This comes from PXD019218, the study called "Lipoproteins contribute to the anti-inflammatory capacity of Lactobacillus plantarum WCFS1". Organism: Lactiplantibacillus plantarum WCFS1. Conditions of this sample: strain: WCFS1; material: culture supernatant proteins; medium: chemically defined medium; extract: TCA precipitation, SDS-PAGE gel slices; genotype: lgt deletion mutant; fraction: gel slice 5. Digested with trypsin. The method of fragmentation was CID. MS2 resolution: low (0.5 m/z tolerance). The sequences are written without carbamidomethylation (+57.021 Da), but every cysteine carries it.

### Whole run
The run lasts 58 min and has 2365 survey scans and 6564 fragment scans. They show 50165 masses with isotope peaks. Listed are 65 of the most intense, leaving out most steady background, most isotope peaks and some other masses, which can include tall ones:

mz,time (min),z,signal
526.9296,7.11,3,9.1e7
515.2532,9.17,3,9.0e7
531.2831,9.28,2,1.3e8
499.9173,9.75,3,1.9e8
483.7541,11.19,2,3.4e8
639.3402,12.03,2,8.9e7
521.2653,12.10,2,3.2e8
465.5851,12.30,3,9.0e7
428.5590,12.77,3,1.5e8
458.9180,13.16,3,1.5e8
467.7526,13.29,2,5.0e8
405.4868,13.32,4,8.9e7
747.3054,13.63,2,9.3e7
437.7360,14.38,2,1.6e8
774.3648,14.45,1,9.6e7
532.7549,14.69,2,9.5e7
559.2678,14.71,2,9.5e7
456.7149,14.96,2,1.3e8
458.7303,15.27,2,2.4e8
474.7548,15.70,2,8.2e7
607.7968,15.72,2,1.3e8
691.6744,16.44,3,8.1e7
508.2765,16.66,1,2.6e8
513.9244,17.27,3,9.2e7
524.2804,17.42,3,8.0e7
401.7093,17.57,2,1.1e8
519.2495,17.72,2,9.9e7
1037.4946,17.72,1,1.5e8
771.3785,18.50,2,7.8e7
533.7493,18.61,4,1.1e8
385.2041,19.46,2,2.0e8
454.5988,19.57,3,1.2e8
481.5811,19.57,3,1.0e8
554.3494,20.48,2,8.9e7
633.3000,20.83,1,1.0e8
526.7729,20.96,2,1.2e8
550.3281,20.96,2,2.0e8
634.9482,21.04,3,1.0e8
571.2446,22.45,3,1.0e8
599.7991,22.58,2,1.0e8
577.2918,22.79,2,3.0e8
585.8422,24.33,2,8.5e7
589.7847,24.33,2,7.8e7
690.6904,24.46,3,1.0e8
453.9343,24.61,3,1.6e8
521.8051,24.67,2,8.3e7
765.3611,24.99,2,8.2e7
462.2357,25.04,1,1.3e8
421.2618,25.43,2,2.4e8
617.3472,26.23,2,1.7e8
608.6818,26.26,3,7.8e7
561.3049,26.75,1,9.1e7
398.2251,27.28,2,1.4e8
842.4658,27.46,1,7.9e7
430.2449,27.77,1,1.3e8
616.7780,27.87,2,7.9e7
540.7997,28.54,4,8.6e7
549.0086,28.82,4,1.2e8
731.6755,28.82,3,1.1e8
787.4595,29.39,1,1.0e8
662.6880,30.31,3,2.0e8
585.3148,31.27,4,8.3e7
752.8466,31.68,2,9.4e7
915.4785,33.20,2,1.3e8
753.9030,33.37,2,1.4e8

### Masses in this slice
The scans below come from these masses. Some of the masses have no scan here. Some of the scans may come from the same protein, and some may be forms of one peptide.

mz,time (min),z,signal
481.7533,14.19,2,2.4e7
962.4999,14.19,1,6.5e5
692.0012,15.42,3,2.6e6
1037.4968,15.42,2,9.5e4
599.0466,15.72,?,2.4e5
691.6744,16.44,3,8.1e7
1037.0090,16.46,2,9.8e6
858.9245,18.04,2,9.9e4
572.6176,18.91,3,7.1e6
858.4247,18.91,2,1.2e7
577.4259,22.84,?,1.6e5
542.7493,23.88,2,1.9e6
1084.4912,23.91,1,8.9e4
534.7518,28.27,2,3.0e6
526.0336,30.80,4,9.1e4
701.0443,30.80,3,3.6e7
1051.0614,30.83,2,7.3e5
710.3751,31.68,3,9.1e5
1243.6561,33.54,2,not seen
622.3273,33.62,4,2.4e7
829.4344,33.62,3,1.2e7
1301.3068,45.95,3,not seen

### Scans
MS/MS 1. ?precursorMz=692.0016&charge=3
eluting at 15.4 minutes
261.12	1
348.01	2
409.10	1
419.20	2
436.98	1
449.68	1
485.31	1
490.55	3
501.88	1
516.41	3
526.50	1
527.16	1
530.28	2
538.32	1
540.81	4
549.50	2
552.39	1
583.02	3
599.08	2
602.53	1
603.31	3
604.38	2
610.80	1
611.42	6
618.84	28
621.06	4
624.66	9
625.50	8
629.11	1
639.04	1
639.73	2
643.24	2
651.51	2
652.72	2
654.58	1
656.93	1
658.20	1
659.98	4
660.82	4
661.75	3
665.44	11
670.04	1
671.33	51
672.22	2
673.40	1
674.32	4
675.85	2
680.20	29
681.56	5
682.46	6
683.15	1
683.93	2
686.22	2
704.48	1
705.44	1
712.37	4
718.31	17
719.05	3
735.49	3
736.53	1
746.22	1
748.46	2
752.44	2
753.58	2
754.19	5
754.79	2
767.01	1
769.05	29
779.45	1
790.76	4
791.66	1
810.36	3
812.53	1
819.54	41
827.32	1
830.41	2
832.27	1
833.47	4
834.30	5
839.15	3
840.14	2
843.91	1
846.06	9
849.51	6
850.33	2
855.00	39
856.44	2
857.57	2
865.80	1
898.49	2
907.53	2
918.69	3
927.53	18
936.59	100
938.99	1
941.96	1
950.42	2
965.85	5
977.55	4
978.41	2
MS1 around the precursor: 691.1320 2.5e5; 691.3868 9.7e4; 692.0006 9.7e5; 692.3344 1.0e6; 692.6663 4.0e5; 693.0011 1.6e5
Best hit: TTYATTN[+0.9840]AAAQQVGYRDNK
Confidence: 98%
Fragment assignments: y12++ 660.82, y13++ 718.31, y14++ 769.05, y15++ 819.54, y16++ 855.00, y17++ 936.59, y17+++ 624.66, b7+ 754.19, y7-H2O+ 833.47, y16-H2O++ 846.06, y17-H2O++ 927.53, y17-H2O+++ 618.84

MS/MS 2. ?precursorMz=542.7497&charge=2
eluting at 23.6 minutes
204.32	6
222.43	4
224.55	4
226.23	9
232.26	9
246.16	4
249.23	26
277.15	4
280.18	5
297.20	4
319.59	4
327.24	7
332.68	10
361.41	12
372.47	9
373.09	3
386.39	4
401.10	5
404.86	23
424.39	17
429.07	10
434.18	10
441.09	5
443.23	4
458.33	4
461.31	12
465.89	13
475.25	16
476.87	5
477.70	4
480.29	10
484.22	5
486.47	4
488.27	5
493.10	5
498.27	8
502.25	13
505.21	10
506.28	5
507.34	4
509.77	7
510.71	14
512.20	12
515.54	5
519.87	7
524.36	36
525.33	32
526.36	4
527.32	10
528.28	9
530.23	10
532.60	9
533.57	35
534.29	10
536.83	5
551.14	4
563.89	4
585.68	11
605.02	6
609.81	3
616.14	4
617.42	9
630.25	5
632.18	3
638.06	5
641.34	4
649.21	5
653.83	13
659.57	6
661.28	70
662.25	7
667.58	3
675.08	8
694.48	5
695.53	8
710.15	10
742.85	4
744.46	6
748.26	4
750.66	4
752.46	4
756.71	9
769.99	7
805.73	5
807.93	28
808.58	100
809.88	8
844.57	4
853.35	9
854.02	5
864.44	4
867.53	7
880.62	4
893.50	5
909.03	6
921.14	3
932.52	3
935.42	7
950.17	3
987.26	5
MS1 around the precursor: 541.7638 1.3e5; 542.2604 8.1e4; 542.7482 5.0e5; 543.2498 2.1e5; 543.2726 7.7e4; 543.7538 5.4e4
Best hit: YIM[+15.9949]WNEGR
Confidence: 99%
Fragment assignments: y2+ 232.26, y3+ 361.41, y4+ 475.25, y5+ 661.28, y6+ 808.58, y6++ 404.86, y7++ 461.31, b2+ 277.15, b3+ 424.39, b6+ 853.35, y4-NH3+ 458.33, b7-NH3+ 893.50, a2+ 249.23, p-H2O++ 533.57, y5+ 13C 662.25

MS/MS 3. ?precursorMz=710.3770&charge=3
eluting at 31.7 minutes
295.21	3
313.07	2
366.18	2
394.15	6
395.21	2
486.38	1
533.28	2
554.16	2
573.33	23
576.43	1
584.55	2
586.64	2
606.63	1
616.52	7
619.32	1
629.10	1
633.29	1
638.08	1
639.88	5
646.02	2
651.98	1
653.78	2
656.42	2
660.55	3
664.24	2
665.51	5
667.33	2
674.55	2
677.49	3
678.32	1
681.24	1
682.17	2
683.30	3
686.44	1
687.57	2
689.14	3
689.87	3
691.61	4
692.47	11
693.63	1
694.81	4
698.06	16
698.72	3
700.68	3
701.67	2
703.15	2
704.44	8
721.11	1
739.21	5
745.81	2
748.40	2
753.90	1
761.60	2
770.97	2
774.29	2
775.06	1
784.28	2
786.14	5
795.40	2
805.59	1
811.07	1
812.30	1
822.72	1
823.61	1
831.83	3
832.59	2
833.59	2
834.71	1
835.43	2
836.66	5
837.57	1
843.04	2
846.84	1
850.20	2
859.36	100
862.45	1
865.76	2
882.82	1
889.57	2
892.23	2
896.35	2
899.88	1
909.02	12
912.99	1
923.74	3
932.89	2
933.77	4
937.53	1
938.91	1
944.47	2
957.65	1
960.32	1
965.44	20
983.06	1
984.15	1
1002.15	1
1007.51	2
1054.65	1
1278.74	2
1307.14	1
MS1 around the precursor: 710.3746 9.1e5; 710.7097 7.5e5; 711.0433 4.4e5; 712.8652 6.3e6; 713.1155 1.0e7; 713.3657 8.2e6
Best hit: QALVPQVDGLTS[+27.9949]GSSKLNMR
Confidence: 70%
Other possibilities: QALVPQVDGLTSGS[+27.9949]SKLNMR (10%)
Same sequence; the site is what is uncertain.
Fragment assignments (top candidate): y7+ 835.43, y12+ 1278.74, y12++ 639.88, y16++ 859.36, y16+++ 573.33, y17++ 909.02, y18++ 965.44, b14++ 691.61, b3-H2O+ 295.21, b4-H2O+ 394.15, b8-H2O+ 833.59, p-H2O+++ 704.44, b4-H2O+ 13C 395.21, b8-H2O+ 13C 834.71

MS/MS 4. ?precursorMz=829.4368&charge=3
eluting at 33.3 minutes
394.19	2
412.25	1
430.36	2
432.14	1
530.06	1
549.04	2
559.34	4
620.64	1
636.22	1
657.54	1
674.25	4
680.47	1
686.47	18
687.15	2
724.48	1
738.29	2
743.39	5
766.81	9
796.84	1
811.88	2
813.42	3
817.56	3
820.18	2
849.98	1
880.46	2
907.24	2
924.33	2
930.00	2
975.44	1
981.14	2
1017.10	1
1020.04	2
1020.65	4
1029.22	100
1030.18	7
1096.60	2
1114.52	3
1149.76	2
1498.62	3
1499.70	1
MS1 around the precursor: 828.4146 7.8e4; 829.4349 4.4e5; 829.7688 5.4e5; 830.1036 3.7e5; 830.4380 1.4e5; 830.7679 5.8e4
Best hit: STAGLPTVDLGHQITAHIDAGAGQR
Confidence: 99%
Fragment assignments: y6+ 559.34, y7+ 674.25, y9+ 924.33, y17++ 880.46, y20++ 1029.22, y22++ 1114.52, y22+++ 743.39, b18++ 907.24, b14-H2O++ 687.15, y20+++ or b21+++ 686.47, y15++ or y23+++ 766.81

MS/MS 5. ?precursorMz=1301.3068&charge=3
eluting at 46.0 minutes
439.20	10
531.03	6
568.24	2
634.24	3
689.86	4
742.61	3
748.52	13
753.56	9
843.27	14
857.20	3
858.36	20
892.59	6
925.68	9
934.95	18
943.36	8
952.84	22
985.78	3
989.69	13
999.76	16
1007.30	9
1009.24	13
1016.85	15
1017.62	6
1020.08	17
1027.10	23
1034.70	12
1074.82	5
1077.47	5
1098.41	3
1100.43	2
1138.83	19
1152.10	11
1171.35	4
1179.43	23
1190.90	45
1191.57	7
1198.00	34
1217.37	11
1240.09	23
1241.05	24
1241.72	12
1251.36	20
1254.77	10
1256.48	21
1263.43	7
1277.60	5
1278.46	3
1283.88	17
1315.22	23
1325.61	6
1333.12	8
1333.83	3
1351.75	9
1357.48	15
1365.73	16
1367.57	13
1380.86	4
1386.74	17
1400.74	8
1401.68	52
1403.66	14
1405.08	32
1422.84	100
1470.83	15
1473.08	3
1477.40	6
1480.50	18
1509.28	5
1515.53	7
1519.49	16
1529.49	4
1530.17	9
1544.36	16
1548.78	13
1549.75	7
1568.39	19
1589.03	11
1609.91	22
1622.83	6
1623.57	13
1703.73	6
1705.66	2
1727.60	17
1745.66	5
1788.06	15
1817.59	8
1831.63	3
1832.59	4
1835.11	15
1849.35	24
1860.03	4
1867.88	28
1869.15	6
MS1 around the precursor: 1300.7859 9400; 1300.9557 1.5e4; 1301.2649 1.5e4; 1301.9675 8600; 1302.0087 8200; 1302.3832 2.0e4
Best hit: YSGDAANYTIN[+0.9840]YSVGQQAQPFNAAAVVDETAYATVTK picked at isotope +2
Confidence: 55%
Other possibilities: YSGDAANYTINYSVGQQAQPFN[+0.9840]AAAVVDETAYATVTK picked at isotope +2 (10%); YSGDAANYTINYSVGQ[+0.9840]QAQPFNAAAVVDETAYATVTK picked at isotope +2 (10%); YSGDAANYTINYSVGQQAQ[+0.9840]PFNAAAVVDETAYATVTK picked at isotope +2 (5%)
Fragment assignments (top candidate): y7+ 753.56, y11+ 1198.00, y13+ 1367.57, y18+ 1867.88, y18++ 934.95, y23++ 1190.90, y24++ 1240.09, y25++ 1283.88, y27++ 1422.84, y29++ 1530.17, y32++ 1703.73, b9+ 943.36, b11+ 1171.35, b16+ 1705.66, b18++ 952.84, b19++ 1016.85, b27++ 1401.68, b31++ 1609.91, y19-H2O++ 989.69, y34-H2O++ 1788.06, y36-H2O++ 1860.03, b13-H2O+ 1403.66

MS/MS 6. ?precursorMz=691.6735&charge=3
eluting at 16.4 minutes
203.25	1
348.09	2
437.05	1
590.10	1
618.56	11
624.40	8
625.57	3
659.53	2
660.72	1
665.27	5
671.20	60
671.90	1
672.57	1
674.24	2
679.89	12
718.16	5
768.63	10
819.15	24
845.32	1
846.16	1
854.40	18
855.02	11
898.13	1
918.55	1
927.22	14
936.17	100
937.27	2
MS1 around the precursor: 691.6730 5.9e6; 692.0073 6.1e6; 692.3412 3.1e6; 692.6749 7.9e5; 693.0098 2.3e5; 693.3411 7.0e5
Relative to scan 1, the neutral mass is about 0.98 Da lighter. Recurring here: that scan's y13++, y14++, y15++, y17++ and y17+++.
Best hit: TTYATTNAAAQQVGYRDNK
Confidence: 99%
Fragment assignments: y13++ 718.16, y14++ 768.63, y15++ 819.15, y16++ 854.40, y17++ 936.17, y17+++ 624.40, y17-H2O++ 927.22, y17-H2O+++ 618.56

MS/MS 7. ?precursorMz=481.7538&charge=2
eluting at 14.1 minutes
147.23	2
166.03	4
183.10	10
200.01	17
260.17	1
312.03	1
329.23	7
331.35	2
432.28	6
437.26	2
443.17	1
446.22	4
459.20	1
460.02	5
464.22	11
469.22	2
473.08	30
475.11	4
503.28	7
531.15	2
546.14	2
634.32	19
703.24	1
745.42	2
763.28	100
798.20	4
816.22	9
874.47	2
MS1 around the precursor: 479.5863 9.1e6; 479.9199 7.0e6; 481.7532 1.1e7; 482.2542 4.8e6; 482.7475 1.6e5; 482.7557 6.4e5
Best hit: AQEMATAIK
Confidence: 99%
Fragment assignments: y1+ 147.23, y2+ 260.17, y3+ 331.35, y4+ 432.28, y6+ 634.32, y7+ 763.28, y8++ 446.22, b2+ 200.01, b3+ 329.23, b4+ 460.02, b5+ 531.15, b7+ 703.24, b8+ 816.22, y7-H2O+ 745.42, y8-NH3+ 874.47, y8-H2O++ 437.26, b2-NH3+ 183.10, b3-NH3+ 312.03, b4-NH3+ 443.17, b8-H2O+ 798.20, p-H2O++ 473.08

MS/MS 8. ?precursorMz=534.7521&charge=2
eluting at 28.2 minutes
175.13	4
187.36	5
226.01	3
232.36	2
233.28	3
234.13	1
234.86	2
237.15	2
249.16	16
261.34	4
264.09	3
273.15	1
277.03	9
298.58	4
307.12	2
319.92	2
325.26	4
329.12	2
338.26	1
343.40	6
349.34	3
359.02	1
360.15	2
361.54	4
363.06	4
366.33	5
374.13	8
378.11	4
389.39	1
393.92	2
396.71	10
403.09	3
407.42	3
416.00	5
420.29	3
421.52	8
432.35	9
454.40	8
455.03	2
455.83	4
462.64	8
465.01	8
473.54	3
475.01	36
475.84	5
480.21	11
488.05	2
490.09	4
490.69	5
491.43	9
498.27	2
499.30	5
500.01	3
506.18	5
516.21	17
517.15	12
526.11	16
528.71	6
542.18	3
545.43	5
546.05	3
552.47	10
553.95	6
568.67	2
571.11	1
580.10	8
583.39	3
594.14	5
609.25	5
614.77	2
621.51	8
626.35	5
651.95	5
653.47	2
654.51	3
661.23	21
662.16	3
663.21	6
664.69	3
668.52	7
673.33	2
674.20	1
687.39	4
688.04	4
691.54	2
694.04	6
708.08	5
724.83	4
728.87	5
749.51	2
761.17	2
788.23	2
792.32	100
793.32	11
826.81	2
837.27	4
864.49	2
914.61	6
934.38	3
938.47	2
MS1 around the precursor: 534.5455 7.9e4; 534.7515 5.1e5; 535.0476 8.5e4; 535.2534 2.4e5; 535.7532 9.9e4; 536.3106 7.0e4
Relative to scan 2, this peptide measures about 16.00 Da lighter. The peaks in common include scan 2's b2+, y4+ and y5+. Shifted by that mass, divided by the ion's charge: that scan's b6+ to 837.27, y6+ to 792.32, y6++ to 396.71.
Best hit: YIMWNEGR
Confidence: 99%
Fragment assignments: y1+ 175.13, y4+ 475.01, y5+ 661.23, y6+ 792.32, y6++ 396.71, b2+ 277.03, b4+ 594.14, b6+ 837.27, a2+ 249.16, y4+ 13C 475.84, y5+ 13C 662.16, y6+ 13C 793.32

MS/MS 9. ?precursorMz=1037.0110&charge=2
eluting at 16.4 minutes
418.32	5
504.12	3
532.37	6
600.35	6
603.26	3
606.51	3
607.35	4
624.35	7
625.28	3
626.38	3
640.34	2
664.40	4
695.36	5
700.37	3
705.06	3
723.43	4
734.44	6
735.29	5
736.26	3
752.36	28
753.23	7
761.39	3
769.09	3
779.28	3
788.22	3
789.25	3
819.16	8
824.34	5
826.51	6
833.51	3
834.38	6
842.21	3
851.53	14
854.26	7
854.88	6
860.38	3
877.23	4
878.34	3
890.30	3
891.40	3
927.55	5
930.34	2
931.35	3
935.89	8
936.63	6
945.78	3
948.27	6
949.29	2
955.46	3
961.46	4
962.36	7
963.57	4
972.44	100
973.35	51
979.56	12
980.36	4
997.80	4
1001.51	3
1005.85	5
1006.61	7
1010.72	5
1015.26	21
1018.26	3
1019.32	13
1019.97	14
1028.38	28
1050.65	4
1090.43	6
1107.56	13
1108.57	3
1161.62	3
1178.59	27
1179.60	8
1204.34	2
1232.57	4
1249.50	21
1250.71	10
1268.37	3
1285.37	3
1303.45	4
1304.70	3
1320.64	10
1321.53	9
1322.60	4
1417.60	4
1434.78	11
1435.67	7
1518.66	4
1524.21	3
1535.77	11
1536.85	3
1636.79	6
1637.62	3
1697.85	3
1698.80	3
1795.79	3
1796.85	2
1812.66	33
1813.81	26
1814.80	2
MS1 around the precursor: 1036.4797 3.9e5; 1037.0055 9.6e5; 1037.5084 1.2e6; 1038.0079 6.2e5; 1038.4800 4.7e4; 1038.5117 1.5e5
Best hit: TTYATTNAAAQQVGYRDNK
Confidence: 99%
Fragment assignments: y4+ 532.37, y5+ 695.36, y6+ 752.36, y7+ 851.53, y8+ 979.56, y9+ 1107.56, y10+ 1178.59, y11+ 1249.50, y12+ 1320.64, y13+ 1434.78, y14+ 1535.77, y15+ 1636.79, y15++ 819.16, b8+ 824.34, b16+ 1697.85, b17+ 1812.66, y6-H2O+ 734.44, y7-H2O+ 833.51, y7-NH3+ 834.38, y8-H2O+ 961.46, y9-NH3+ 1090.43, y10-NH3+ 1161.62, y11-NH3+ 1232.57, y13-NH3+ 1417.60, y14-NH3+ 1518.66, b17-NH3+ 1795.79, y9+ 13C 1108.57, y10+ 13C 1179.60, y13+ 13C 1435.67, y14+ 13C 1536.85, y15+ 13C 1637.62, b16+ 13C 1698.80, b17-NH3+ 13C 1796.85, b17+ 13C 1813.81

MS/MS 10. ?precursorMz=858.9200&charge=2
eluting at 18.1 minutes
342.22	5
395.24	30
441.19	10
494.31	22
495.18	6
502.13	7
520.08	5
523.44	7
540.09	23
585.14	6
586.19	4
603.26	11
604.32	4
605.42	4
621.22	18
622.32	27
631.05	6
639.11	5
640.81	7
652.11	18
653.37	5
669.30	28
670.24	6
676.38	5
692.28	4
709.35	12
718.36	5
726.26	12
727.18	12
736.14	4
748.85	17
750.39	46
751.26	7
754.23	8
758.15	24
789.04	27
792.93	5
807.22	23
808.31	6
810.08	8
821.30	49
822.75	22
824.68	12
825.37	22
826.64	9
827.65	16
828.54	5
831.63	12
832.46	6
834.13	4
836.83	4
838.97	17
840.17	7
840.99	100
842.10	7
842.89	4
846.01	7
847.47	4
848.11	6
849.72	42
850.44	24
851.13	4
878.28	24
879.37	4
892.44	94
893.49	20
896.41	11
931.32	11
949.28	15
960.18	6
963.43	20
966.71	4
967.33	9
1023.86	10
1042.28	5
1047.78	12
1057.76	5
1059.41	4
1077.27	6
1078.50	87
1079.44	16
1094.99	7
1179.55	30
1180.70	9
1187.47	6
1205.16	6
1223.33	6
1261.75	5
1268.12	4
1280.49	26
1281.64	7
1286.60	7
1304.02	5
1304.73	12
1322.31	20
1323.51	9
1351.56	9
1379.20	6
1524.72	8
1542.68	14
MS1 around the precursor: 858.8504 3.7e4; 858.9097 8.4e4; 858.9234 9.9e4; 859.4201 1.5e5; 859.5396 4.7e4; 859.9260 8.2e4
Compared with scan 1, the neutral mass is about 357.16 Da lighter. Shared peaks include that scan's b7+. Moved by the same mass, divided by the ion's charge: that scan's y15++ to 640.81 (y12++ here), y16++ to 676.38 (y13++ here).
Best hit: TTYATTN[+0.9840]AAAQQVGYR
Confidence: 99%
Fragment assignments: y3+ 395.24, y4+ 494.31, y5+ 622.32, y6+ 750.39, y7+ 821.30, y8+ 892.44, y9+ 963.43, y10+ 1078.50, y11+ 1179.55, y12+ 1280.49, y12++ 640.81, y13+ 1351.56, y13++ 676.38, b7+ 754.23, b8+ 825.37, b9+ 896.41, b10+ 967.33, b15+ 1542.68, y14-H2O++ 748.85, b6-H2O+ 621.22, b9-H2O+ 878.28, b15-H2O+ 1524.72, a7+ 726.26, p-H2O++ 849.72, y4+ 13C 495.18, y6+ 13C 751.26, y8+ 13C 893.49, y10+ 13C 1079.44, y11+ 13C 1180.70, y12+ 13C 1281.64

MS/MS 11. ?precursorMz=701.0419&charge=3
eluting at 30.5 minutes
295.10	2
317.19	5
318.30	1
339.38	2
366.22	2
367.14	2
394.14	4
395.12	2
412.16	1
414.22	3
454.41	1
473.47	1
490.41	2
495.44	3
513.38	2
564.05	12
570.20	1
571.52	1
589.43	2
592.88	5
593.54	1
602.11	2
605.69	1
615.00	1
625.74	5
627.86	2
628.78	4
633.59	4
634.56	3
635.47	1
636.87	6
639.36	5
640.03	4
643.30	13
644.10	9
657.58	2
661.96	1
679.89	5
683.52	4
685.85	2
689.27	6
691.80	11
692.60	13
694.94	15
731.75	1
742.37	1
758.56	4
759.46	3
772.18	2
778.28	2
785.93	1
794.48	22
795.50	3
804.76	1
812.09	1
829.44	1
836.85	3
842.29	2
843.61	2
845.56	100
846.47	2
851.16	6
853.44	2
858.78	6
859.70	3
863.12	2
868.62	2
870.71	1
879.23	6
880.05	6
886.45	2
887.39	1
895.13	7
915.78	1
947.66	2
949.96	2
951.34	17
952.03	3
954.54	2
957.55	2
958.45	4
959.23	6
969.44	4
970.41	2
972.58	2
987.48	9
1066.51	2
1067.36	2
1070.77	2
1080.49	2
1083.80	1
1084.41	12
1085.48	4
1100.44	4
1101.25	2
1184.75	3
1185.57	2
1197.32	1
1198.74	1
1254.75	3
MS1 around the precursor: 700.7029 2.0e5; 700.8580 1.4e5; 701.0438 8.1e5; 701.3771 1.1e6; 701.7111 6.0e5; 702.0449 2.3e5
Best hit: QALVPQVDGLTSGSSKLNMR
Confidence: 90%
Fragment assignments: y10+ 1080.49, y13++ 683.52, y16++ 845.56, y16+++ 564.05, y17++ 895.13, y18++ 951.34, y19++ 987.48, y5-H2O+ 643.30

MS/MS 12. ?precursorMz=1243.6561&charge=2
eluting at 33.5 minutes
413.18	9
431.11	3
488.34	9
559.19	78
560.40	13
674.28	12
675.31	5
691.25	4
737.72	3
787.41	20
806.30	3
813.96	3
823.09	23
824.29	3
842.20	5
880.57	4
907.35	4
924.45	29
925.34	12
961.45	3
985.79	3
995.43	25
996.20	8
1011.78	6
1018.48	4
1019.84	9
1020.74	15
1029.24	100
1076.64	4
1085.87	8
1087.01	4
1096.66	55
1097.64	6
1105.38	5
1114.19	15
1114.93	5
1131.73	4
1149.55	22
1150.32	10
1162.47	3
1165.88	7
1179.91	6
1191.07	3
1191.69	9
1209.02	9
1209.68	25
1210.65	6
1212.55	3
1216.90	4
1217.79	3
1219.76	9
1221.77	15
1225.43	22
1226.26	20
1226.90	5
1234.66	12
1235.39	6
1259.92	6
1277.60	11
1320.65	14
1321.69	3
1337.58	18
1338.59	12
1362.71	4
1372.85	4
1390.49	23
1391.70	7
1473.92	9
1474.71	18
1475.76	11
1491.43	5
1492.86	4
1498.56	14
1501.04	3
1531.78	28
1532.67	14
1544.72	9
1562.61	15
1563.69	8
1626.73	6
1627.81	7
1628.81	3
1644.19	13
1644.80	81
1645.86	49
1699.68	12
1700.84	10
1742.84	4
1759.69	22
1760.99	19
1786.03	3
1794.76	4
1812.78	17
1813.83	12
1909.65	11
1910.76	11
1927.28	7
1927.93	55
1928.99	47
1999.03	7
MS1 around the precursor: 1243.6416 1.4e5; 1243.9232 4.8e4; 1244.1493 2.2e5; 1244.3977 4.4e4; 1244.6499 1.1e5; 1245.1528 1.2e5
Same neutral mass as scan 4, in a different charge state and at about the same time. The peaks in common include that scan's y6+, y7+, y9+, y17++, y20++ and y22++.
Best hit: STAGLPTVDLGHQITAHIDAGAGQR
Confidence: 99%
Fragment assignments: y4+ 431.11, y5+ 488.34, y6+ 559.19, y7+ 674.28, y8+ 787.41, y9+ 924.45, y10+ 995.43, y11+ 1096.66, y12+ 1209.68, y13+ 1337.58, y14+ 1474.71, y15+ 1531.78, y16+ 1644.80, y16++ 823.09, y17+ 1759.69, y17++ 880.57, y20++ 1029.24, y22++ 1114.19, b9+ 842.20, b12+ 1149.55, b13+ 1277.60, b14+ 1390.49, b16+ 1562.61, b17+ 1699.68, b18+ 1812.78, b19+ 1927.93, b20+ 1999.03, y9-NH3+ 907.35, y13-NH3+ 1320.65, y16-H2O+ 1626.73, y16-NH3+ 1627.81, y17-NH3+ 1742.84, b14-H2O+ 1372.85, b16-H2O+ 1544.72, b18-H2O+ 1794.76, a14+ 1362.71, p-H2O++ 1234.66, y7+ 13C 675.31, y9+ 13C 925.34, y11+ 13C 1097.64, y12+ 13C 1210.65, y13-NH3+ 13C 1321.69, y13+ 13C 1338.59, y14+ 13C 1475.76, y15+ 13C 1532.67, b16+ 13C 1563.69, y16-NH3+ 13C 1628.81, y16+ 13C 1645.86, b17+ 13C 1700.84, b18+ 13C 1813.83, b19+ 13C 1928.99

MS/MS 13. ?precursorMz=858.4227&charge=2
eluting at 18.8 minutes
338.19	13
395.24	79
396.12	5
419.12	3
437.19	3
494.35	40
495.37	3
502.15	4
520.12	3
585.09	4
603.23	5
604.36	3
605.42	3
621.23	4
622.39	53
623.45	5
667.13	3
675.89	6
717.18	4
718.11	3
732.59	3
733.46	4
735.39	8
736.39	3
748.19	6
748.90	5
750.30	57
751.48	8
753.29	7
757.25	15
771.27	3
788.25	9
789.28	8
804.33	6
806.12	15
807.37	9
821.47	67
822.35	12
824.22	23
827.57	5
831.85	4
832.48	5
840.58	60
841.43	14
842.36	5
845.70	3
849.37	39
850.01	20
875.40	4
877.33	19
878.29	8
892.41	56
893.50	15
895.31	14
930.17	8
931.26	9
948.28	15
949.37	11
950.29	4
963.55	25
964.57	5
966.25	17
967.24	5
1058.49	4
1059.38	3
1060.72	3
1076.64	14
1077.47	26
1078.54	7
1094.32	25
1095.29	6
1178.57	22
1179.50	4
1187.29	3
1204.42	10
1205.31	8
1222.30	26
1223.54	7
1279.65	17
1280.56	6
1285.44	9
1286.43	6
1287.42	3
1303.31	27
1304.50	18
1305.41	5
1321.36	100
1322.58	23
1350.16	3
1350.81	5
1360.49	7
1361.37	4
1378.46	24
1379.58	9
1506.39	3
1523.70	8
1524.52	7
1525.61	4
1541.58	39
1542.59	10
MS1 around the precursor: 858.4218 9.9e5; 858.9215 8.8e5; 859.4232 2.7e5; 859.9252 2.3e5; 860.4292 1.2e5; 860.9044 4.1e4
Compared with scan 10, the neutral mass is about 0.99 Da lighter. Recurring here: that scan's y3+, y4+, y5+, y6+, y7+, y8+, y9+ and y13++.
Best hit: TTYATTNAAAQQVGYR
Confidence: 99%
Fragment assignments: y3+ 395.24, y4+ 494.35, y5+ 622.39, y6+ 750.30, y7+ 821.47, y8+ 892.41, y9+ 963.55, y10+ 1077.47, y11+ 1178.57, y12+ 1279.65, y13++ 675.89, y14++ 757.25, b4+ 437.19, b7+ 753.29, b8+ 824.22, b9+ 895.31, b10+ 966.25, b11+ 1094.32, b12+ 1222.30, b13+ 1321.36, b14+ 1378.46, b15+ 1541.58, y7-NH3+ 804.33, y8-NH3+ 875.40, b4-H2O+ 419.12, b5-H2O+ 520.12, b6-H2O+ 621.23, b7-H2O+ 735.39, b9-H2O+ 877.33, b10-H2O+ 948.28, b12-H2O+ 1204.42, b14-H2O+ 1360.49, b15-H2O+ 1523.70, y2+ or a3+ 338.19, p-H2O++ 849.37, y3+ 13C 396.12, y4+ 13C 495.37, y5+ 13C 623.45, y6+ 13C 751.48, y7+ 13C 822.35, y8+ 13C 893.50, y9+ 13C 964.57, b10+ 13C 967.24, y10+ 13C 1078.54, b11+ 13C 1095.29, y11+ 13C 1179.50, b12-H2O+ 13C 1205.31, y12+ 13C 1280.56, b14-H2O+ 13C 1361.37, b14+ 13C 1379.58, b15+ 13C 1542.59

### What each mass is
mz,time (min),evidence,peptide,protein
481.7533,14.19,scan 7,AQEMATAIK,Lipoprotein (F9UPF5)
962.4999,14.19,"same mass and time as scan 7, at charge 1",AQEMATAIK,Lipoprotein (F9UPF5)
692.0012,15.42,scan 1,TTYATTN[+0.9840]AAAQQVGYRDNK,Lipoprotein (F9UPF5)
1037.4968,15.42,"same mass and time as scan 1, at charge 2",TTYATTN[+0.9840]AAAQQVGYRDNK,Lipoprotein (F9UPF5)
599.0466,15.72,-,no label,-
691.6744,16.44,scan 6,TTYATTNAAAQQVGYRDNK,Lipoprotein (F9UPF5)
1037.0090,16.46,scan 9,TTYATTNAAAQQVGYRDNK,Lipoprotein (F9UPF5)
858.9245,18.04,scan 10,TTYATTN[+0.9840]AAAQQVGYR,Lipoprotein (F9UPF5)
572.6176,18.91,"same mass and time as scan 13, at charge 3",TTYATTNAAAQQVGYR,Lipoprotein (F9UPF5)
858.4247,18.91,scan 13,TTYATTNAAAQQVGYR,Lipoprotein (F9UPF5)
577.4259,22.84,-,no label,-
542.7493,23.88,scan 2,YIM[+15.9949]WNEGR,Lipoprotein (F9UPF5)
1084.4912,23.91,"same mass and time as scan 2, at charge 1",YIM[+15.9949]WNEGR,Lipoprotein (F9UPF5)
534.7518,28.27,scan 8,YIMWNEGR,Lipoprotein (F9UPF5)
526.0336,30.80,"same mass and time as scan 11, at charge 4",QALVPQVDGLTSGSSKLNMR,Lipoprotein (F9UPF5)
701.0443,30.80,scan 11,QALVPQVDGLTSGSSKLNMR,Lipoprotein (F9UPF5)
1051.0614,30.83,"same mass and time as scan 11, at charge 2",QALVPQVDGLTSGSSKLNMR,Lipoprotein (F9UPF5)
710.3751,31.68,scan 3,QALVPQVDGLTS[+27.9949]GSSKLNMR (uncertain),"Lipoprotein (F9UPF5), if the peptide is right"
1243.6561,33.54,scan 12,STAGLPTVDLGHQITAHIDAGAGQR,Lipoprotein (F9UPF5)
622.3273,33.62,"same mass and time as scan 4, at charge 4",STAGLPTVDLGHQITAHIDAGAGQR,Lipoprotein (F9UPF5)
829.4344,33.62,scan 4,STAGLPTVDLGHQITAHIDAGAGQR,Lipoprotein (F9UPF5)
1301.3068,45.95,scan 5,YSGDAANYTIN[+0.9840]YSVGQQAQPFNAAAVVDETAYATVTK picked at isotope +2 (uncertain),"Lipoprotein (F9UPF5), if the peptide is right"

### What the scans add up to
- Scans 1, 2, 4, 6, 7, 8, 9, 10, 11, 12 and 13: 6 peptides of Lipoprotein (lp_1812, F9UPF5). These scans cover residues 103-122, 160-211 and 280-288 of its 294 residues. Scans 3 and 5 may belong here too.